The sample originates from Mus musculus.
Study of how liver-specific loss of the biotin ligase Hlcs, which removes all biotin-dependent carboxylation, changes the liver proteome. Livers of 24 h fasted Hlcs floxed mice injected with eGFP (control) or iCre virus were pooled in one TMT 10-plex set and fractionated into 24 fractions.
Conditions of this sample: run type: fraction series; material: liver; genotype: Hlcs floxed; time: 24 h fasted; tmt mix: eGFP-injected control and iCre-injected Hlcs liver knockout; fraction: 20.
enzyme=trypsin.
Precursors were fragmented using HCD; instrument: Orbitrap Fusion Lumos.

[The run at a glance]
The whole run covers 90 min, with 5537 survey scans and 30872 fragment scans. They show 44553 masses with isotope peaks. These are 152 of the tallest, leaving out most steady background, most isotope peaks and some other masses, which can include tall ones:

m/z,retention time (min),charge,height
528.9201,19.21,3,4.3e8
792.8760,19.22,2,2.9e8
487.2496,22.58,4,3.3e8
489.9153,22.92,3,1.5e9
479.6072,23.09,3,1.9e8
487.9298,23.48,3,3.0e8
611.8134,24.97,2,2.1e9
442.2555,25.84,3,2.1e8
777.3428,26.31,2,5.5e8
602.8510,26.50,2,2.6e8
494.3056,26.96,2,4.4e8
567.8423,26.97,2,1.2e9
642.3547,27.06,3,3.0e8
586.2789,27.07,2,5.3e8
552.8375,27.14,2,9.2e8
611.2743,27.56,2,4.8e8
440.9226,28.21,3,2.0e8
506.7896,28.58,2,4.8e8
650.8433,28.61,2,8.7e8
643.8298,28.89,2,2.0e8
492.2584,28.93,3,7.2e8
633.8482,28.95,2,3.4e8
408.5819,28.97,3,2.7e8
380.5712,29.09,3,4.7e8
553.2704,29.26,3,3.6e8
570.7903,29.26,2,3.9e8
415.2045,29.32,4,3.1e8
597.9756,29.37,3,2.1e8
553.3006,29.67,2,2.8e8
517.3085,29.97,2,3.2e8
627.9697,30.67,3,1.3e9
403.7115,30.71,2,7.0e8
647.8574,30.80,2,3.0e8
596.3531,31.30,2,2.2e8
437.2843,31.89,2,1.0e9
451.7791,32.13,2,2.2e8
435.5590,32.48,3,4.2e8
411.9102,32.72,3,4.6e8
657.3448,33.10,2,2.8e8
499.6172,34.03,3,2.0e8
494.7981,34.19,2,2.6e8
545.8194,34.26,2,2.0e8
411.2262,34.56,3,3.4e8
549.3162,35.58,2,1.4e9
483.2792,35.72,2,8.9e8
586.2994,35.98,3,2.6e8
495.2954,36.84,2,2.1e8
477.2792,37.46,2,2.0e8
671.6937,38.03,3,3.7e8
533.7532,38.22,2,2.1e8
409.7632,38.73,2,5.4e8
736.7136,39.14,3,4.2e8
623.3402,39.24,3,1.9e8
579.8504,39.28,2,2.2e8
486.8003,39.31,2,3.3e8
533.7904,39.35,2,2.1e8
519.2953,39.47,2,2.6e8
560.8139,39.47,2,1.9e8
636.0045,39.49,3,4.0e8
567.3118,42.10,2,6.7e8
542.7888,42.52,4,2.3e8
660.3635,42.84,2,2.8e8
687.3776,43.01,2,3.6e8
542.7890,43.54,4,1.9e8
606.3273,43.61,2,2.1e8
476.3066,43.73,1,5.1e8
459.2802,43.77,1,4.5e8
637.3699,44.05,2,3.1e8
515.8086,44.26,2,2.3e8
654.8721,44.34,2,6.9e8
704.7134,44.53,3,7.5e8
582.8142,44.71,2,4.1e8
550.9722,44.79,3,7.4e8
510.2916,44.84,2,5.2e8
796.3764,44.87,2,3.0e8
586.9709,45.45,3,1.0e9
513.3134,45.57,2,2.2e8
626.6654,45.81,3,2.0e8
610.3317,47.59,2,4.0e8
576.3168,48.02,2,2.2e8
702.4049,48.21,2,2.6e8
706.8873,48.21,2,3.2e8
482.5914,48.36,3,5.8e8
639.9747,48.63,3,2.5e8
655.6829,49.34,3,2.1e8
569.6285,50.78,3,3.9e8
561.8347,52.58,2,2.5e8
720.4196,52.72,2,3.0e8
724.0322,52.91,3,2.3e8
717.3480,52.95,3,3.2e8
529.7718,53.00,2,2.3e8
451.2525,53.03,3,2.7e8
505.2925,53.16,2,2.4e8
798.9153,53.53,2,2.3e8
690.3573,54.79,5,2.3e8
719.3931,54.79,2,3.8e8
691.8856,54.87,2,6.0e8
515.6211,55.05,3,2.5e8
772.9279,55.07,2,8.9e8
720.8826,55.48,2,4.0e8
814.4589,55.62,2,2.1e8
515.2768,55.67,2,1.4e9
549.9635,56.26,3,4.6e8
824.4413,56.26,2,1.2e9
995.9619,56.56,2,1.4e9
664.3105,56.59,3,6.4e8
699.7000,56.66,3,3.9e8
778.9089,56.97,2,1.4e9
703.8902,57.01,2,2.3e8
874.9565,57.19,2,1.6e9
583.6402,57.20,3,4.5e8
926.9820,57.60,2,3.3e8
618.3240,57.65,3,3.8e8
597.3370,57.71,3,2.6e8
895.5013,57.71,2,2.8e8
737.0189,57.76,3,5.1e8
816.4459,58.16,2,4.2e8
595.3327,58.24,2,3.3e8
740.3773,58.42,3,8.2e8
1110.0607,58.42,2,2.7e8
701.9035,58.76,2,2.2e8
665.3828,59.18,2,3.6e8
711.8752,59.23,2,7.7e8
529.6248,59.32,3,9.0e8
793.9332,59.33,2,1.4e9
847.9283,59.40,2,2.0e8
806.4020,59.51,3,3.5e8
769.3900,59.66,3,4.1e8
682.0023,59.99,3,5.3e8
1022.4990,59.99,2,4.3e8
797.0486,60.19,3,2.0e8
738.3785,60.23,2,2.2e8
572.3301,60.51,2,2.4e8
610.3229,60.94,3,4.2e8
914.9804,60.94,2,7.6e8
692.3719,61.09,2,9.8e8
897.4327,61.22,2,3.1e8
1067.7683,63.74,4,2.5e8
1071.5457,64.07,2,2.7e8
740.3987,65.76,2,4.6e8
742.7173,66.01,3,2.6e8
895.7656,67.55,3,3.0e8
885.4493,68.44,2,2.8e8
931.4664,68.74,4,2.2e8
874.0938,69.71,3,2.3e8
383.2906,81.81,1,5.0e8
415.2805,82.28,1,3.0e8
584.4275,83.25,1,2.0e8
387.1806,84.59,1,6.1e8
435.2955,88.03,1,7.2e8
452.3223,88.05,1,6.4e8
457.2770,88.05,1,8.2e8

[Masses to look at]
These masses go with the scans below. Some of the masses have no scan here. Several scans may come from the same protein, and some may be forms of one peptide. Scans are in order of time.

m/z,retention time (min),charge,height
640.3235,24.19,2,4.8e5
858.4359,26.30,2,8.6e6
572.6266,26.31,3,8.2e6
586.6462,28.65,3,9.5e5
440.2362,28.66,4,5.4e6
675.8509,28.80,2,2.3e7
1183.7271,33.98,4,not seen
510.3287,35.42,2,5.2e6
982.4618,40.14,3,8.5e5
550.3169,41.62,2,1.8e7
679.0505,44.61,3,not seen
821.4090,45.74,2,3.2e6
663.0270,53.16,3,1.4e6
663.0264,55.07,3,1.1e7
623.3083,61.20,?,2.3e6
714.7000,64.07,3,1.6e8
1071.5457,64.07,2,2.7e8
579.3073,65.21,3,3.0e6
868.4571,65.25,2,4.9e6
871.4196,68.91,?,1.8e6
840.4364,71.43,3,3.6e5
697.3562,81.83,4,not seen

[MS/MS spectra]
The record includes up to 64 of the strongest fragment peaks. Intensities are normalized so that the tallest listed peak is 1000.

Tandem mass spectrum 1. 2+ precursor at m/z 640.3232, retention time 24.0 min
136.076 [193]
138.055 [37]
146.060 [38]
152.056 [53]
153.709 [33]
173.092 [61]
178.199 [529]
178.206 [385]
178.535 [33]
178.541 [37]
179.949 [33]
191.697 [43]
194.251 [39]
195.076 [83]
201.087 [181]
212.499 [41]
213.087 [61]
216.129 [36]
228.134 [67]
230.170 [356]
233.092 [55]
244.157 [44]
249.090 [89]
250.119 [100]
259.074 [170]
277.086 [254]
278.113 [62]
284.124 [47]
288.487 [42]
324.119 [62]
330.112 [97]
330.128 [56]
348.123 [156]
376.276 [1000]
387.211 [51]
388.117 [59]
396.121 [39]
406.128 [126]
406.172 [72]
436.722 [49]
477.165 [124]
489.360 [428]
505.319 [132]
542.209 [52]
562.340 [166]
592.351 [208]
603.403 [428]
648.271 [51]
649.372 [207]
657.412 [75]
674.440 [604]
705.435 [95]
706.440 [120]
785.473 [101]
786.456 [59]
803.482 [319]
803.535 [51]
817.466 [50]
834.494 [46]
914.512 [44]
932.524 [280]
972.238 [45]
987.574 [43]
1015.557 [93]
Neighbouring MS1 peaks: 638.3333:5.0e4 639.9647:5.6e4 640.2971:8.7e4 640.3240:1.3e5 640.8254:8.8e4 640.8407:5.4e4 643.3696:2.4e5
Suggested sequence: AEM(ox)EEANIK(tmt) [99%]
Matched peaks: a2 (173.09), b2 (201.09), NI internal (228.13), intact tag (230.17), EM(ox)-28 internal (249.09), EM(ox)-18 internal (259.07), EM(ox) internal (277.09), b3-64 (284.12), b3-18 (330.11), EEA internal (330.13), b3 (348.12), y1 (376.28), EM(ox)E-18 internal (388.12), EM(ox)E internal (406.13), b4 (477.17), y2 (489.36), b5-64 (542.21), y3 (603.40), y4-17 (657.41), y4 (674.44), y5-18 (785.47), y5-17 (786.46), y5 (803.48), y6-18 (914.51), y6 (932.52), y7-64 (1015.56)

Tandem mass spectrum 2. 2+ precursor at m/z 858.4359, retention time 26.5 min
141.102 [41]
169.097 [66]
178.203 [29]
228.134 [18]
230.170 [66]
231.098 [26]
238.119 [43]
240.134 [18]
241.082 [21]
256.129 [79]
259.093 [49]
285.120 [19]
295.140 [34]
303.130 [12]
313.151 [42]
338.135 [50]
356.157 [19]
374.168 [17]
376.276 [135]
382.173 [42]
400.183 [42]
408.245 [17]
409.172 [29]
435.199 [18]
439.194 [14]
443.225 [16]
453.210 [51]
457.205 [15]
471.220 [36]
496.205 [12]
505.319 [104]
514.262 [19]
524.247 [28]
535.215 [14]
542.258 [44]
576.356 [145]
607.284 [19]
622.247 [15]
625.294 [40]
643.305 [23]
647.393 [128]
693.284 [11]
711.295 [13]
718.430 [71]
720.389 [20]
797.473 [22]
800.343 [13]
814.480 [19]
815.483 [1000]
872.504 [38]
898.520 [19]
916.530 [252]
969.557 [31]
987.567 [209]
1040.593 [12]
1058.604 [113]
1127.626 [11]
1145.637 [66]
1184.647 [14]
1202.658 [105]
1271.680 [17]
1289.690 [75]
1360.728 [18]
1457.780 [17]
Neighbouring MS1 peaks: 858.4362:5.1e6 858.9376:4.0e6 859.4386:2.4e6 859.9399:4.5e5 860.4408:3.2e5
Suggested sequence: EEPASGSAATPAAAEK(tmt) [99%]
Matched peaks: PA-28 internal (141.10), PA internal (169.10), intact tag (230.17), a2 (231.10), PAS-18 internal (238.12), PAA internal (240.13), b2-18 (241.08), PAS internal (256.13), b2 (259.09), ASGS internal (303.13), PASG internal (313.15), b3-18 (338.14), y1 (376.28), PASGS internal (400.18), b4-18 (409.17), PASGSA internal (471.22), b5-18 (496.21), y2 (505.32), y3 (576.36), y4 (647.39), b8-18 (711.30), y5 (718.43), y14-18^2+ (720.39), y6-18 (797.47), b9 (800.34), y6 (815.48), y7-18 (898.52), y7 (916.53), y8-18 (969.56), y8 (987.57), y9-18 (1040.59), y9 (1058.60), y10-18 (1127.63), y10 (1145.64), y11-18 (1184.65), y11 (1202.66), y12-18 (1271.68), y12 (1289.69), y13 (1360.73), y14 (1457.78)

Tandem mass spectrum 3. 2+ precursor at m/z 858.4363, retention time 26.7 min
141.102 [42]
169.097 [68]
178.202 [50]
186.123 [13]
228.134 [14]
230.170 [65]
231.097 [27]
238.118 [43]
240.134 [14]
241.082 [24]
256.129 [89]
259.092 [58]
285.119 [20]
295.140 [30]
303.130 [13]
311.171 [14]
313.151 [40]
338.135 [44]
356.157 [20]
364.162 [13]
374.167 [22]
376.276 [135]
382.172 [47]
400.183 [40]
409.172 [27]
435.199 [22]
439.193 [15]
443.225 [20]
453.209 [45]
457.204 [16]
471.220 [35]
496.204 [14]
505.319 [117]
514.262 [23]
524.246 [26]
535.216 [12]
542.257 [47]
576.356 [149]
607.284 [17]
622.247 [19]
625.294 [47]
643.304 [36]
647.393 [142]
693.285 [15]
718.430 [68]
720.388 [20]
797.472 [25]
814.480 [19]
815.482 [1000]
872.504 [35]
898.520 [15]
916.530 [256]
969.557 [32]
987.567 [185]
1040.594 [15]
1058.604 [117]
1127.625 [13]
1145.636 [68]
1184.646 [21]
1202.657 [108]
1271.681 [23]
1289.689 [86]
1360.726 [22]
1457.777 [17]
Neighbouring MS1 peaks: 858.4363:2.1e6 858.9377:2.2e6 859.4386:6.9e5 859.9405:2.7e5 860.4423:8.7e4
Same precursor as scan 2 and at about the same time. The peaks in common include scan 2's y7, y8, y9, y10, y11, y12, y13 and y14.
Suggested sequence: EEPASGSAATPAAAEK(tmt) [99%]
Matched peaks: PA-28 internal (141.10), PA internal (169.10), intact tag (230.17), a2 (231.10), PAS-18 internal (238.12), PAA internal (240.13), b2-18 (241.08), PAS internal (256.13), b2 (259.09), ASGS internal (303.13), PAAA internal (311.17), PASG internal (313.15), b3-18 (338.14), y1 (376.28), PASGS internal (400.18), b4-18 (409.17), PASGSA internal (471.22), b5-18 (496.20), y2 (505.32), y3 (576.36), y4 (647.39), y5 (718.43), y14-18^2+ (720.39), y6-18 (797.47), y6 (815.48), y7-18 (898.52), y7 (916.53), y8-18 (969.56), y8 (987.57), y9-18 (1040.59), y9 (1058.60), y10-18 (1127.63), y10 (1145.64), y11-18 (1184.65), y11 (1202.66), y12-18 (1271.68), y12 (1289.69), y13 (1360.73), y14 (1457.78)

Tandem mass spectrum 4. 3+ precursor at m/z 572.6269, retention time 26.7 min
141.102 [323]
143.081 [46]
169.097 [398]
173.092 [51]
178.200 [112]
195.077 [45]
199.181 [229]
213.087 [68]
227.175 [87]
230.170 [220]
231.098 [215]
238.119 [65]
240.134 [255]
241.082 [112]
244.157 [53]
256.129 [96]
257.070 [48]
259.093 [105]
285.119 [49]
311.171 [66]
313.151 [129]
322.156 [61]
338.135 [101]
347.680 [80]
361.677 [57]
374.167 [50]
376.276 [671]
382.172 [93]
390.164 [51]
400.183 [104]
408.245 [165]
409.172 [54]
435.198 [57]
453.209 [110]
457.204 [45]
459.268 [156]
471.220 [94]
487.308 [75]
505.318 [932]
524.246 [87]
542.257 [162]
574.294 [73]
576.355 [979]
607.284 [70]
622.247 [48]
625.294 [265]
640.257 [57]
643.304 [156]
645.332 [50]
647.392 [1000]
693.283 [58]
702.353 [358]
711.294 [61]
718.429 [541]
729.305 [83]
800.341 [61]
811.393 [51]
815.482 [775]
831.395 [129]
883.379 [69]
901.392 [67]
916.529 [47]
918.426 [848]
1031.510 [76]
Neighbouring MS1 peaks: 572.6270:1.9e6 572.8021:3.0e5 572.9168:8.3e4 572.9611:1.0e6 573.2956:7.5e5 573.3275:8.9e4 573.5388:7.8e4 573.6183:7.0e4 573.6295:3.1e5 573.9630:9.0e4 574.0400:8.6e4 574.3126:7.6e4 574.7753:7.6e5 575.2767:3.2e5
The same neutral mass as scan 3, in a different charge state and at about the same time. Shared peaks include scan 3's b2, y1, y2, y3, y4, y5, y6 and y7.
Suggested sequence: EEPASGSAATPAAAEK(tmt) [99%]
Matched peaks: PA-28 internal (141.10), AA internal (143.08), PA internal (169.10), AT internal (173.09), intact tag (230.17), a2 (231.10), PAS-18 internal (238.12), PAA internal (240.13), b2-18 (241.08), y2-18^2+ (244.16), PAS internal (256.13), b2 (259.09), PAAA internal (311.17), PASG internal (313.15), b3-18 (338.14), y1 (376.28), PASGS internal (400.18), y6^2+ (408.25), b4-18 (409.17), PASGSA internal (471.22), y2-18 (487.31), y2 (505.32), y3 (576.36), b7-18 (640.26), y4 (647.39), b8-18 (711.29), y5 (718.43), b8 (729.31), b9 (800.34), y6 (815.48), b10-18 (883.38), b10 (901.39), y7 (916.53)

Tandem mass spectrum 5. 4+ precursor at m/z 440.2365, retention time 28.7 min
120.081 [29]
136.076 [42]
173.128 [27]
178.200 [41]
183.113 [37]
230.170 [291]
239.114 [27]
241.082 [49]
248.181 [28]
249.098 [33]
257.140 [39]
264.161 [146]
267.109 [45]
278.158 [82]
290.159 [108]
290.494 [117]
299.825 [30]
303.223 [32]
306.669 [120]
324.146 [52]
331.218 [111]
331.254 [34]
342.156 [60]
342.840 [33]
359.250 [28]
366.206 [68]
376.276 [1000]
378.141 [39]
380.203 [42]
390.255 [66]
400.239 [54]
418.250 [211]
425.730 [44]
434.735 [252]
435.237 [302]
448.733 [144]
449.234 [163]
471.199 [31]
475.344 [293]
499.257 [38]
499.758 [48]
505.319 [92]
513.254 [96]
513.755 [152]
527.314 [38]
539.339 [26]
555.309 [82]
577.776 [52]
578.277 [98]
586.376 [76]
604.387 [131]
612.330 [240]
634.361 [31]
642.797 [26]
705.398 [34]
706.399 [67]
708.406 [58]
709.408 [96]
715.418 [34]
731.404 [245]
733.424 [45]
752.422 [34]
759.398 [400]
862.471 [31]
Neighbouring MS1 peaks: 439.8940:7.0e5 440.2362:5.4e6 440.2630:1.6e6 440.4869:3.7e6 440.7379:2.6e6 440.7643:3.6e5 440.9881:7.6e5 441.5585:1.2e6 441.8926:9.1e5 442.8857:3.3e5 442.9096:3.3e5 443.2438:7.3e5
Suggested sequence: (tmt)-TSHGFHEEEVK(tmt) [99%]
Matched peaks: imm(F) (120.08), intact tag (230.17), HE-28 internal (239.11), HE-18 internal (249.10), HE internal (267.11), b3^2+ (278.16), a1 (303.22), b4^2+ (306.67), b1 (331.22), HGF internal (342.16), y1-17 (359.25), y1 (376.28), b5^2+ (380.20), a2 (390.26), b2-18 (400.24), b2 (418.25), b6^2+ (448.73), b6^2+ M+1 (449.23), GFHE internal (471.20), y2 (475.34), b7^2+ (513.25), a3 (527.31), b3 (555.31), b8^2+ (577.78), y3-18 (586.38), y3 (604.39), b4 (612.33), y4-18 (715.42), a5 (731.40), y4 (733.42), b5 (759.40), y5 (862.47)

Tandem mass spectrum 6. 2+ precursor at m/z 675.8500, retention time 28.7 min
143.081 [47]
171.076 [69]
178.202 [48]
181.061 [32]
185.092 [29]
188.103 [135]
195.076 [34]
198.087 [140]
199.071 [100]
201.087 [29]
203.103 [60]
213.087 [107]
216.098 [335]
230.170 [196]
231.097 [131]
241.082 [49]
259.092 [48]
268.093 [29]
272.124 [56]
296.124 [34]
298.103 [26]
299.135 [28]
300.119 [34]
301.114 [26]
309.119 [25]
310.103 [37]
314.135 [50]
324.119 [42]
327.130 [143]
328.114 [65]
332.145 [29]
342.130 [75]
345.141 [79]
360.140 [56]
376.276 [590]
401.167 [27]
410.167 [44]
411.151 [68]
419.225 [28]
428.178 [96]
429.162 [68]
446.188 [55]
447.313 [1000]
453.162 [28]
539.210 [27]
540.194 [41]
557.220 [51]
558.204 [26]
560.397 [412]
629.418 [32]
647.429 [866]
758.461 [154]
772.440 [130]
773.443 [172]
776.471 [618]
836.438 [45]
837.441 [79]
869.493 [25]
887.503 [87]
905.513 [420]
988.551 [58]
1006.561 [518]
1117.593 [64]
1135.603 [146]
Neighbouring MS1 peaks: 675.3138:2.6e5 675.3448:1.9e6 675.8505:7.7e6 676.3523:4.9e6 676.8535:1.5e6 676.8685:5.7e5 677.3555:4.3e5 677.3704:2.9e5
Suggested sequence: NTETEESLAK(tmt) [99%]
Matched peaks: a2 (188.10), b2-18 (198.09), b2-17 (199.07), TE-28 internal (203.10), TE-18 internal (213.09), b2 (216.10), intact tag (230.17), TE internal (231.10), EE-18 internal (241.08), EE internal (259.09), TET-18 internal (314.14), b3-18 (327.13), b3-17 (328.11), TET internal (332.15), ETE-18 internal (342.13), b3 (345.14), ETE internal (360.14), y1 (376.28), b4-18 (428.18), b4-17 (429.16), b4 (446.19), y2 (447.31), b5-18 (557.22), b5-17 (558.20), y3 (560.40), y4-18 (629.42), y4 (647.43), y5-18 (758.46), y5 (776.47), y6-18 (887.50), y6 (905.51), y7-18 (988.55), y7 (1006.56), y8-18 (1117.59), y8 (1135.60)

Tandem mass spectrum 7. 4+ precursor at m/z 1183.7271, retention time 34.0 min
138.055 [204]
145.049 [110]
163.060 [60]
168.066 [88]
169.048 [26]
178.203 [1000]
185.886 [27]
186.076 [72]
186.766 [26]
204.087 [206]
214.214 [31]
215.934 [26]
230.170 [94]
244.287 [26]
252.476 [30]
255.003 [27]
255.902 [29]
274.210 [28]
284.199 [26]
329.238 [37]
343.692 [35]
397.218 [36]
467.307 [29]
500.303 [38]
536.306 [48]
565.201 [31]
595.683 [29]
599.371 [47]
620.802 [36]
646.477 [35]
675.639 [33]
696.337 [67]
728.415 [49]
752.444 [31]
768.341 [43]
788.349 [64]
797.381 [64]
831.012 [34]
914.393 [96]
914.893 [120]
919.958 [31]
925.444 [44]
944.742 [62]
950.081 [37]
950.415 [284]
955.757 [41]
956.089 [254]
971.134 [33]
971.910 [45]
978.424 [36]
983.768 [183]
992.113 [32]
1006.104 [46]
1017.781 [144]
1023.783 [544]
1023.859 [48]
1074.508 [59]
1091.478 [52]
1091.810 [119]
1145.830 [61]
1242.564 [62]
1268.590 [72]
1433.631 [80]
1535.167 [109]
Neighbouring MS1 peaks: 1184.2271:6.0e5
Suggested sequence: (tmt)-VGNVEC(cam)GEGHFC(cam)HDN(HexNAc2Hex9)QTC(cam)C(cam)K(tmt) selected as M+1 [90%]
Matched peaks: HexNAc fragment oxonium (138.06), HexNAc-2H2O oxonium (168.07), HexNAc-H2O oxonium (186.08), HexNAc oxonium (204.09), intact tag (230.17), b1 (329.24), b3 (500.30), y2 (536.31), b4 (599.37), y3 (696.34), b5 (728.42), b12^2+ (788.35), y4 (797.38), b14^2+ (914.39), b14^2+ M+1 (914.89), y5 (925.44), Y0^3+ (956.09), Y1^3+ (1023.78), b8 (1074.51), Y2^3+ (1091.48), Y2^3+ M+1 (1091.81), b10 (1268.59), Y0^2+ (1433.63), Y1^2+ (1535.17)

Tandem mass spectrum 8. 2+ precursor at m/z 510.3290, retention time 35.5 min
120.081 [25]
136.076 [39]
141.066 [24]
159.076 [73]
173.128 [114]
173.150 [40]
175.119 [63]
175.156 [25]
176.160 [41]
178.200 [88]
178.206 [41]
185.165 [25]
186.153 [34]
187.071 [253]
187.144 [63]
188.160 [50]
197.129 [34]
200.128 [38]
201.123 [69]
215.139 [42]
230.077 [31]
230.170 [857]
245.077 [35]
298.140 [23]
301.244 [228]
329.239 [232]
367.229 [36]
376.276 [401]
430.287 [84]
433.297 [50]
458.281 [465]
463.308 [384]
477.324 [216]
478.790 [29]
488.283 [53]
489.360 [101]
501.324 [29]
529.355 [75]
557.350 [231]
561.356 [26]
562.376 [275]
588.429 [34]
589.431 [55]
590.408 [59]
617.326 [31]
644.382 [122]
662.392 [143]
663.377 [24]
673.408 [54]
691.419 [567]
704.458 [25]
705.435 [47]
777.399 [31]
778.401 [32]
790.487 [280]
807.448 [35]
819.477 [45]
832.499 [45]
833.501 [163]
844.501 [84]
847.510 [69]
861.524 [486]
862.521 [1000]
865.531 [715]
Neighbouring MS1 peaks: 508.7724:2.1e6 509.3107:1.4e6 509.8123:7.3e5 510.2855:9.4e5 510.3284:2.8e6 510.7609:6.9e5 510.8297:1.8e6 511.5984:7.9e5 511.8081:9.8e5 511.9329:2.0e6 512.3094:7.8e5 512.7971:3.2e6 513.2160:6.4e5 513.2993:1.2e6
Suggested sequence: unidentified

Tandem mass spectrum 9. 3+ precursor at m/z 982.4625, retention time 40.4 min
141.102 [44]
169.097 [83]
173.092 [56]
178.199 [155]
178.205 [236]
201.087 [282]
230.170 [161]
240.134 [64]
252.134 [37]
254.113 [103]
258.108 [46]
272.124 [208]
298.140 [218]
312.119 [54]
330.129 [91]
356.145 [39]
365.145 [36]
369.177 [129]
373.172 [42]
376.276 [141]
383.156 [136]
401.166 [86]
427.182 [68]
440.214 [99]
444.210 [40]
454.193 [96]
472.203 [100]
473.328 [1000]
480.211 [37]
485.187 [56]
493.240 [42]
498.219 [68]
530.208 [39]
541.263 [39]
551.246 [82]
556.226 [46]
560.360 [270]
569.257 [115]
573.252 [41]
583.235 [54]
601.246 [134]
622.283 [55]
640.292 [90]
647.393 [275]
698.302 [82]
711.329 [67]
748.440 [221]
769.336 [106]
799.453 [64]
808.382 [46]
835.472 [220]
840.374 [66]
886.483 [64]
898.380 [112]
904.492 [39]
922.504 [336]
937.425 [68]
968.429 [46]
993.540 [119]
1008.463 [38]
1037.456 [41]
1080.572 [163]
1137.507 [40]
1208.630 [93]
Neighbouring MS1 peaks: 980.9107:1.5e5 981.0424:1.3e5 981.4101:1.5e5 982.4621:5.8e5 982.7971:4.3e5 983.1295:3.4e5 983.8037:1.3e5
Suggested sequence: EAAEAEPAEPSSPAAEAEGASASSTSSPK(tmt) [99%]
Matched peaks: PA-28 internal (141.10), PA internal (169.10), a2 (173.09), b2 (201.09), intact tag (230.17), PAA internal (240.13), b3-18 (254.11), AEG internal (258.11), b3 (272.12), AEP internal (298.14), EAE-18 internal (312.12), EAE internal (330.13), AEPA internal (369.18), a4 (373.17), y1 (376.28), b4-18 (383.16), b4 (401.17), EAEP internal (427.18), PSSPA internal (440.21), a5 (444.21), b5-18 (454.19), b5 (472.20), y2 (473.33), y3 (560.36), PAEPSS internal (569.26), a6 (573.25), b6-18 (583.24), b6 (601.25), y4 (647.39), b7 (698.30), y5 (748.44), b8 (769.34), y6 (835.47), b9 (898.38), y7-18 (904.49), y7 (922.50), y8 (993.54), y9 (1080.57), y11 (1208.63)

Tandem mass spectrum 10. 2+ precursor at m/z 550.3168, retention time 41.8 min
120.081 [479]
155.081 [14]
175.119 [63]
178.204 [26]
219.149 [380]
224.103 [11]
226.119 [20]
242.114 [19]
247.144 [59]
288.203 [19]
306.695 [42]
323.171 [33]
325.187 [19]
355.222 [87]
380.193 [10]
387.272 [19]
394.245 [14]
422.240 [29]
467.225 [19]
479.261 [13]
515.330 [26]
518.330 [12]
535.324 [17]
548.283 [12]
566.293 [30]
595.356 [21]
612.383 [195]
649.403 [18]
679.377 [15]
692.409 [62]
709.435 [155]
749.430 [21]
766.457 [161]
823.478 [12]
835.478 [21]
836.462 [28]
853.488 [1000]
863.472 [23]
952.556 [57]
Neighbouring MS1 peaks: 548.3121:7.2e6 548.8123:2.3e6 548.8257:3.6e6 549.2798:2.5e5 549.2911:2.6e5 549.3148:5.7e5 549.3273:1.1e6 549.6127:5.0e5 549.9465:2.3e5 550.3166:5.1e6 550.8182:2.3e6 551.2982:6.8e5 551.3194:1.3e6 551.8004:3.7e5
Suggested sequence: FVSGPPQVIR [99%]
Matched peaks: imm(F) (120.08), GP internal (155.08), y1 (175.12), a2 (219.15), SGP-18 internal (224.10), PQ internal (226.12), SGP internal (242.11), b2 (247.14), y2 (288.20), y5^2+ (306.70), PPQ internal (323.17), PQV internal (325.19), y6^2+ (355.22), GPPQ internal (380.19), y3 (387.27), PPQV internal (422.24), y4 (515.33), PPQVI internal (535.32), y5-17 (595.36), y5 (612.38), y6-17 (692.41), y6 (709.44), y7-17 (749.43), y7 (766.46), y8-18 (835.48), y8-17 (836.46), y8 (853.49), y9 (952.56)

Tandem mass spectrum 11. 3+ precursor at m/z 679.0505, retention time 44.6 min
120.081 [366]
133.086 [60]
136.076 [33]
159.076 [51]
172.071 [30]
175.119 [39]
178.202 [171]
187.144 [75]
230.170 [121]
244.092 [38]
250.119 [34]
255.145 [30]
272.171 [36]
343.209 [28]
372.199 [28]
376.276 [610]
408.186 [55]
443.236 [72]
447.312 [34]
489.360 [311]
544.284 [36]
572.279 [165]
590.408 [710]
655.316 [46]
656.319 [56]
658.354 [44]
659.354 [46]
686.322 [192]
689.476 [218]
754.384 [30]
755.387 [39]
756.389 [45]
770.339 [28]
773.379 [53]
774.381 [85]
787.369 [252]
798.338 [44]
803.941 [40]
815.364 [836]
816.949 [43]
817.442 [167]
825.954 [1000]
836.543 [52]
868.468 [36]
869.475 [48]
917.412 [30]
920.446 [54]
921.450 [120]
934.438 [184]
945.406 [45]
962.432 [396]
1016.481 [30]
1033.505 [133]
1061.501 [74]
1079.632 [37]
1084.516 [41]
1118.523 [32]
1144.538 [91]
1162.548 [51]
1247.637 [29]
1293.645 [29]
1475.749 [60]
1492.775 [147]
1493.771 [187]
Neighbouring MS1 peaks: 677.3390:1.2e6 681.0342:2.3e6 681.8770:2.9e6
Suggested sequence: no peptide assigned

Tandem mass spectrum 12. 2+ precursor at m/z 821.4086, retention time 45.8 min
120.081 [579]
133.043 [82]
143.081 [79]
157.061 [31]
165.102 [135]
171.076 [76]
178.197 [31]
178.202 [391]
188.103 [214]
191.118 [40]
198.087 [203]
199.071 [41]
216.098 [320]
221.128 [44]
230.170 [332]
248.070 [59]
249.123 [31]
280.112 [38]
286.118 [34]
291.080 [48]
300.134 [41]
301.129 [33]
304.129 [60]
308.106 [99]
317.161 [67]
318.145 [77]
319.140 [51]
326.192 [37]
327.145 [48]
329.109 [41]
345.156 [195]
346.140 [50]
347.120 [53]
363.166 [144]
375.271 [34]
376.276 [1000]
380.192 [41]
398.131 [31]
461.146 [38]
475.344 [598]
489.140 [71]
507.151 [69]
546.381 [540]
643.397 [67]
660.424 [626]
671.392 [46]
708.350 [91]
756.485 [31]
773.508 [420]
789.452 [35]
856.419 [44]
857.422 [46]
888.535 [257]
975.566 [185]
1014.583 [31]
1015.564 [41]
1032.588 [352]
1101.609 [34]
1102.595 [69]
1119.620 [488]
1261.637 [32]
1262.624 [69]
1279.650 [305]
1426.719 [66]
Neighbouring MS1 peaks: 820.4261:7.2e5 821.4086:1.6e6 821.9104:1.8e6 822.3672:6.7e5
Suggested sequence: NTFC(cam)SGSDLNAVK(tmt) [99%]
Matched peaks: imm(F) (120.08), imm(C(cam)) (133.04), a2 (188.10), b2-18 (198.09), b2-17 (199.07), b2 (216.10), TF-28 internal (221.13), intact tag (230.17), C(cam)S internal (248.07), TF internal (249.12), FC(cam)-28 internal (280.11), FC(cam) internal (308.11), b3-18 (345.16), b3-17 (346.14), SGSD internal (347.12), b3 (363.17), y1 (376.28), y2 (475.34), y3 (546.38), y4-17 (643.40), y4 (660.42), y5-17 (756.49), y5 (773.51), y6 (888.54), y7 (975.57), y8-18 (1014.58), y8-17 (1015.56), y8 (1032.59), y9-18 (1101.61), y9-17 (1102.60), y9 (1119.62), y10-18 (1261.64), y10-17 (1262.62), y10 (1279.65), y11 (1426.72)

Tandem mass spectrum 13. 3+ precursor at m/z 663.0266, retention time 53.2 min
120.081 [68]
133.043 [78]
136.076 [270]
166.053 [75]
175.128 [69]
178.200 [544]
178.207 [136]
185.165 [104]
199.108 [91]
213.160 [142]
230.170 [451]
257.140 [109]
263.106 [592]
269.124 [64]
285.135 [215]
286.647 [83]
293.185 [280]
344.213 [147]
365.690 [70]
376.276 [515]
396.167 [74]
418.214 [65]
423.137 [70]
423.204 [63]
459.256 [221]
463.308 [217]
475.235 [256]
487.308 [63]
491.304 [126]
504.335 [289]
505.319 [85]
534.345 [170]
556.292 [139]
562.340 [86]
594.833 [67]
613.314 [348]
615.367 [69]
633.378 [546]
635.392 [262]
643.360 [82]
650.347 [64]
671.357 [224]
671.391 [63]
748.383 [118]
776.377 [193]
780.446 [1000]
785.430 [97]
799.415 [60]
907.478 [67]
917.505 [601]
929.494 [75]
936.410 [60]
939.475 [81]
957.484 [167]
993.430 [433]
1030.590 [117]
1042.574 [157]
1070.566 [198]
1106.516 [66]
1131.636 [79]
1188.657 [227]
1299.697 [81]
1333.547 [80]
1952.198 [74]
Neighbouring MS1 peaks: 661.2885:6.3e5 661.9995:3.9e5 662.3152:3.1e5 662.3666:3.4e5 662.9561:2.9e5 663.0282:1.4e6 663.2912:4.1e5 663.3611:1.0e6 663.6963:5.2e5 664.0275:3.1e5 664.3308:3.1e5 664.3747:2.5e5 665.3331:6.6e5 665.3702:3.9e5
Suggested sequence: unassigned

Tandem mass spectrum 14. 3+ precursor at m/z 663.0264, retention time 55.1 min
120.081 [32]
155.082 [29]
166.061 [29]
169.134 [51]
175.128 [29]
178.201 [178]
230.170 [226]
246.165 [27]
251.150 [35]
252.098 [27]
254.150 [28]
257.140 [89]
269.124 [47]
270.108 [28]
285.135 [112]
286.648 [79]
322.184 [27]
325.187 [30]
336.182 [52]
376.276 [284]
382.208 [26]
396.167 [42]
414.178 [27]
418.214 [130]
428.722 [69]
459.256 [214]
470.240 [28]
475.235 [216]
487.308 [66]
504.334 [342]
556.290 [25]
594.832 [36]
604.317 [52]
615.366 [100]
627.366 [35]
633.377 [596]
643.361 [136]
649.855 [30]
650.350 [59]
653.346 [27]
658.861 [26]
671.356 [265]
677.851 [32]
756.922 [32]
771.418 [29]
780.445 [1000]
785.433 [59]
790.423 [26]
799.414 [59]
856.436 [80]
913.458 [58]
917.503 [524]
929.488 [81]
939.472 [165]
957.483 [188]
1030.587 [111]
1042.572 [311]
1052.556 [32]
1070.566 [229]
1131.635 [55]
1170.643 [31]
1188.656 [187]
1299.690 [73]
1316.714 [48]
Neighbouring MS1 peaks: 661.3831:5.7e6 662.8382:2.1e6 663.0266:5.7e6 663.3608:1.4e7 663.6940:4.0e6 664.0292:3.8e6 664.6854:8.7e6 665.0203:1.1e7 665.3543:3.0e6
Suggested sequence: unassigned

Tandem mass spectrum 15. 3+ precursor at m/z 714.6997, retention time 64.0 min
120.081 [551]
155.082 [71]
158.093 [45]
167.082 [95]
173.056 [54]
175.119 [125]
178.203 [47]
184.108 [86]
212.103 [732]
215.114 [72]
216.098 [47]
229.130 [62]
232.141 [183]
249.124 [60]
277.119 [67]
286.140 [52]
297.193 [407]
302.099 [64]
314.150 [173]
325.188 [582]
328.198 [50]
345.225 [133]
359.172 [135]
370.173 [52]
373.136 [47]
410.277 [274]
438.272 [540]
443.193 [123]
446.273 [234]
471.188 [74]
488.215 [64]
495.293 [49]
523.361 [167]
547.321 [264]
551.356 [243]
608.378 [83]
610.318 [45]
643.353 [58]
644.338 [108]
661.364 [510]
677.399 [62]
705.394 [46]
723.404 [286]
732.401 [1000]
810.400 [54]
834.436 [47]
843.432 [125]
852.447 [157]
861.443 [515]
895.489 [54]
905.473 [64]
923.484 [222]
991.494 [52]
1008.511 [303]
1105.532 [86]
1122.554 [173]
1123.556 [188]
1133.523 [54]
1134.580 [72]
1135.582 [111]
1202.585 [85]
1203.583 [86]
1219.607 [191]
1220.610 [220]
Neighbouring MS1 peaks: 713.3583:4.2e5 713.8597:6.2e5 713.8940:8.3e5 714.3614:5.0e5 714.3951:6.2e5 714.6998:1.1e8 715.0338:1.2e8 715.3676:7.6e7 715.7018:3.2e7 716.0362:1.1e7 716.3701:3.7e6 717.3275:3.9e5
Suggested sequence: PGGLLLGDEAPNFEANTTIGR [99%]
Matched peaks: imm(F) (120.08), b2 (155.08), y1-17 (158.09), GD internal (173.06), y1 (175.12), a3 (184.11), b3 (212.10), y2-17 (215.11), NT internal (216.10), y2 (232.14), FE-28 internal (249.12), FE internal (277.12), LGD internal (286.14), a4 (297.19), GDE internal (302.10), b4 (325.19), y3-17 (328.20), y3 (345.23), PNF internal (359.17), GDEA internal (373.14), a5 (410.28), b5 (438.27), y4 (446.27), PNFE internal (488.22), a6 (523.36), y5 (547.32), b6 (551.36), b7 (608.38), y6-18 (643.35), y6-17 (644.34), y6 (661.36), b8-18 (705.39), b8 (723.40), y7 (732.40), b9-18 (834.44), y8-18 (843.43), b9 (852.45), y8 (861.44), a10 (895.49), b10-18 (905.47), b10 (923.48), y9-17 (991.49), y9 (1008.51), y10-17 (1105.53), y10 (1122.55), y10 M+1 (1123.56), b12 (1134.58), y11-17 (1202.59), y11-17 M+1 (1203.58), y11 (1219.61), y11 M+1 (1220.61)

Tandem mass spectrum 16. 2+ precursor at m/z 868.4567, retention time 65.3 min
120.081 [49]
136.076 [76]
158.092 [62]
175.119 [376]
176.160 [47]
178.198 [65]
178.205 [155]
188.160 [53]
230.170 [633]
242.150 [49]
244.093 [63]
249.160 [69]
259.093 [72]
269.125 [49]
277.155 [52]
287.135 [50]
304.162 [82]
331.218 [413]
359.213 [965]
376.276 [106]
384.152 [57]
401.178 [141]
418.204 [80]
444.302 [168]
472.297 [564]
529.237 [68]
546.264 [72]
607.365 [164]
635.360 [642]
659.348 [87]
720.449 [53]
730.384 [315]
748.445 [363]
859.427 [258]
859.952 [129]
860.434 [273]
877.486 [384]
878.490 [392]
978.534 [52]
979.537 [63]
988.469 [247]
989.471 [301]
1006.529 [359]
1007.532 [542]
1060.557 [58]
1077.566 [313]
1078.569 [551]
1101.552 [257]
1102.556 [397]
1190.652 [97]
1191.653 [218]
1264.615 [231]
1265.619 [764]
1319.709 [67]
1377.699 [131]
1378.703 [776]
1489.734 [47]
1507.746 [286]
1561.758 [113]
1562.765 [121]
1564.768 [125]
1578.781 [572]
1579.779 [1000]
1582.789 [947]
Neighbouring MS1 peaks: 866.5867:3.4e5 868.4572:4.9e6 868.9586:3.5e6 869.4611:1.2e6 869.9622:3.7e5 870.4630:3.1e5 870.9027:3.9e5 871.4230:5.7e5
Suggested sequence: (tmt)-ELYIEEALQNER [99%]
Matched peaks: imm(Y) (136.08), y1-17 (158.09), y1 (175.12), intact tag (230.17), LQ internal (242.15), NE internal (244.09), LY-28 internal (249.16), EE internal (259.09), LY internal (277.16), y2-17 (287.14), y2 (304.16), a1 (331.22), b1 (359.21), y3-17 (401.18), y3 (418.20), a2 (444.30), b2 (472.30), y4-17 (529.24), y4 (546.26), a3 (607.37), b3 (635.36), y5 (659.35), a4 (720.45), y6 (730.38), b4 (748.45), y7 (859.43), y7 M+1 (860.43), b5 (877.49), b5 M+1 (878.49), a6 (978.53), a6 M+1 (979.54), y8 (988.47), y8 M+1 (989.47), b6 (1006.53), b7 (1077.57), y9 (1101.55), b8 (1190.65), y10 (1264.62), y11 (1377.70)

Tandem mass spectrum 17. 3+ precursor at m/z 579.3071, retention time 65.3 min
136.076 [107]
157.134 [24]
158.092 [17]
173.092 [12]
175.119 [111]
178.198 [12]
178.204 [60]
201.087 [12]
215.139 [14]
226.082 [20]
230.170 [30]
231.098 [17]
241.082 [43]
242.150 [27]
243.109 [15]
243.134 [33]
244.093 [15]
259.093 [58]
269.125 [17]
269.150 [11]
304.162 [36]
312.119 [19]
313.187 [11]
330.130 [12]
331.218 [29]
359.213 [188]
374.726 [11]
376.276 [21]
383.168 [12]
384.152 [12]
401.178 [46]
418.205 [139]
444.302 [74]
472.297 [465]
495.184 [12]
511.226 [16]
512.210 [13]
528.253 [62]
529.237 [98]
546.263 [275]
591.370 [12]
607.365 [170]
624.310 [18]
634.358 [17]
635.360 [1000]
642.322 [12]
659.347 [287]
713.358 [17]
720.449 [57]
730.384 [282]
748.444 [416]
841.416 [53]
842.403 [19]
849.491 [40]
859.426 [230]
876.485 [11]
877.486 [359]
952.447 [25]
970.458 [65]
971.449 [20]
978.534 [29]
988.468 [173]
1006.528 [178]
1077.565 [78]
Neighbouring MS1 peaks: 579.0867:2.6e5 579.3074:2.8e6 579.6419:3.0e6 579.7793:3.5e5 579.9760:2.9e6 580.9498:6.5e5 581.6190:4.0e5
The same neutral mass as scan 16, in a different charge state and at about the same time. The peaks in common include scan 16's y1, y2, y3, y4, y5, y6, y7 and y8.
Suggested sequence: (tmt)-ELYIEEALQNER [99%]
Matched peaks: imm(Y) (136.08), y1-17 (158.09), EA-28 internal (173.09), y1 (175.12), EA internal (201.09), IE-28 internal (215.14), NE-18 internal (226.08), intact tag (230.17), EE-28 internal (231.10), EE-18 internal (241.08), LQ internal (242.15), QN internal (243.11), IE internal (243.13), NE internal (244.09), EE internal (259.09), y2 (304.16), EEA-18 internal (312.12), ALQ internal (313.19), EEA internal (330.13), a1 (331.22), b1 (359.21), y3-17 (401.18), y3 (418.21), a2 (444.30), b2 (472.30), y4-18 (528.25), y4-17 (529.24), y4 (546.26), a3 (607.37), b3 (635.36), y5-17 (642.32), y5 (659.35), y6-17 (713.36), a4 (720.45), y6 (730.38), b4 (748.44), y7-18 (841.42), y7-17 (842.40), a5 (849.49), y7 (859.43), b5 (877.49), y8-18 (970.46), y8-17 (971.45), a6 (978.53), y8 (988.47), b6 (1006.53), b7 (1077.57)

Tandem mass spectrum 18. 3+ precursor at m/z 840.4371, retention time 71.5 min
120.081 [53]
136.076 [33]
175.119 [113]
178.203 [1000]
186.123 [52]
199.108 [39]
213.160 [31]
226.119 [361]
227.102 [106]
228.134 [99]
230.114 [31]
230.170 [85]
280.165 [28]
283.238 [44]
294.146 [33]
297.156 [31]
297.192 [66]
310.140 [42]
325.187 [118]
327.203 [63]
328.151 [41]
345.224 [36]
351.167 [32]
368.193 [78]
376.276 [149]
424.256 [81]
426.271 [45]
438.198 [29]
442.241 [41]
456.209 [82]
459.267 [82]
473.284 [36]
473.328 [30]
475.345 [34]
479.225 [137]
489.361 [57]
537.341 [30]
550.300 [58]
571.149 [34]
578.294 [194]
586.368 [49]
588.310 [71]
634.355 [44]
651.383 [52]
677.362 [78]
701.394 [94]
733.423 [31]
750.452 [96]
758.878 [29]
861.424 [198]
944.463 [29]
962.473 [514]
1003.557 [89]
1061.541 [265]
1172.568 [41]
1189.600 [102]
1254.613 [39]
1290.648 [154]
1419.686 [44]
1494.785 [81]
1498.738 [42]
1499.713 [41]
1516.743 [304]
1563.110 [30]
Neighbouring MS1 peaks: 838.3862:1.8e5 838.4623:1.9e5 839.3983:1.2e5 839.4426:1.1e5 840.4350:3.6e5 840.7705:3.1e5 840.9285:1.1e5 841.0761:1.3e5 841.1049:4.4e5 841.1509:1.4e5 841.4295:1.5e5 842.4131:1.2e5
Suggested sequence: (tmt)-M(ox)PGGLLLGDEAPNFEANTTIGR selected as M+1 [40%] / anything else [60%]
Matched peaks: imm(F) (120.08), y1 (175.12), intact tag (230.17), y3 (345.22), b4 (588.31), b5 (701.39), y12 (1290.65), y13 (1419.69)

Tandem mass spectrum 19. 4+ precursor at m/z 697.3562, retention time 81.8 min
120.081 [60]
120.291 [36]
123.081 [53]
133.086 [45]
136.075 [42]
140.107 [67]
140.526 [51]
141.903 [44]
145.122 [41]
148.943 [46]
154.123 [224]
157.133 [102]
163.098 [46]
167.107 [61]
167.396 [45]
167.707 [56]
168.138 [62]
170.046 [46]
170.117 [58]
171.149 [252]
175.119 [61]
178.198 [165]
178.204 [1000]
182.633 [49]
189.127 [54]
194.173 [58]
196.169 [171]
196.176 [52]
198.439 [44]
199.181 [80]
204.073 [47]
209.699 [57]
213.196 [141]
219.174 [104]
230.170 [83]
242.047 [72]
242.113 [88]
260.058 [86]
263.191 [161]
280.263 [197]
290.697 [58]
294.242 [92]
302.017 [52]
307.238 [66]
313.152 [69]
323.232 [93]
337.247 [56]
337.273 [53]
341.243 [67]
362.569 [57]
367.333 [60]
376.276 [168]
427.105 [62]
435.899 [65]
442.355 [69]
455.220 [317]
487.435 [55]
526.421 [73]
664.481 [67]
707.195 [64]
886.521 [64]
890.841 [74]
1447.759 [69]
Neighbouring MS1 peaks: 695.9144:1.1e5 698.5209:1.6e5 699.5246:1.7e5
Suggested sequence: no reliable match

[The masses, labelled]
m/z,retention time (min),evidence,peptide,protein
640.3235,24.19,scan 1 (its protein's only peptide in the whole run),AEM(ox)EEANIK(tmt),Dhrs7b (rests on one peptide)
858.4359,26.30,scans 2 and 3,EEPASGSAATPAAAEK(tmt),Marcks
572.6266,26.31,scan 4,EEPASGSAATPAAAEK(tmt),Marcks
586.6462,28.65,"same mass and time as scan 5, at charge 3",(tmt)-TSHGFHEEEVK(tmt),Echdc1
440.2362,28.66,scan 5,(tmt)-TSHGFHEEEVK(tmt),Echdc1
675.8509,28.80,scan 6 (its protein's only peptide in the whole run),NTETEESLAK(tmt),Guk1 (rests on one peptide)
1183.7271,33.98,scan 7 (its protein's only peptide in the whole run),(tmt)-VGNVEC(cam)GEGHFC(cam)HDN(HexNAc2Hex9)QTC(cam)C(cam)K(tmt) selected as M+1,Grn (rests on one peptide)
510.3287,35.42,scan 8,not assigned,-
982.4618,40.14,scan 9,EAAEAEPAEPSSPAAEAEGASASSTSSPK(tmt),Marcks
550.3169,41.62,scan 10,FVSGPPQVIR,Echdc1
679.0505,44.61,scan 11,not assigned,-
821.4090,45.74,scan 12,NTFC(cam)SGSDLNAVK(tmt),Echdc1
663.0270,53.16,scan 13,not assigned,-
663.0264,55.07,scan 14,not assigned,-
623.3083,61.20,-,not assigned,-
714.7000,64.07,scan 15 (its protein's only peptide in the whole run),PGGLLLGDEAPNFEANTTIGR,Prdx6 (rests on one peptide)
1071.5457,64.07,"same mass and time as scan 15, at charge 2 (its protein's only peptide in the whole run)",PGGLLLGDEAPNFEANTTIGR,Prdx6 (rests on one peptide)
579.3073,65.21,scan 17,(tmt)-ELYIEEALQNER,Echdc1
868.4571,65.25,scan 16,(tmt)-ELYIEEALQNER,Echdc1
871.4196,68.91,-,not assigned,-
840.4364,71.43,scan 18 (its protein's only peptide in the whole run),(tmt)-M(ox)PGGLLLGDEAPNFEANTTIGR selected as M+1 (only a guess),"Prdx6, if the peptide is right (rests on one peptide)"
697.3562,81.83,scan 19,not assigned,-

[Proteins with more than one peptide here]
- Scans 2, 3, 4 and 9: 2 peptides of Myristoylated alanine-rich C-kinase substrate (Marcks, P26645). These scans cover residues 70-85 and 102-130 of its 309 residues.
- Scans 5, 10, 12, 16 and 17: 4 peptides of Ethylmalonyl-CoA decarboxylase (Echdc1, Q9D9V3). These scans cover residues 49-59, 124-136, 267-276 and 287-298 of its 322 residues.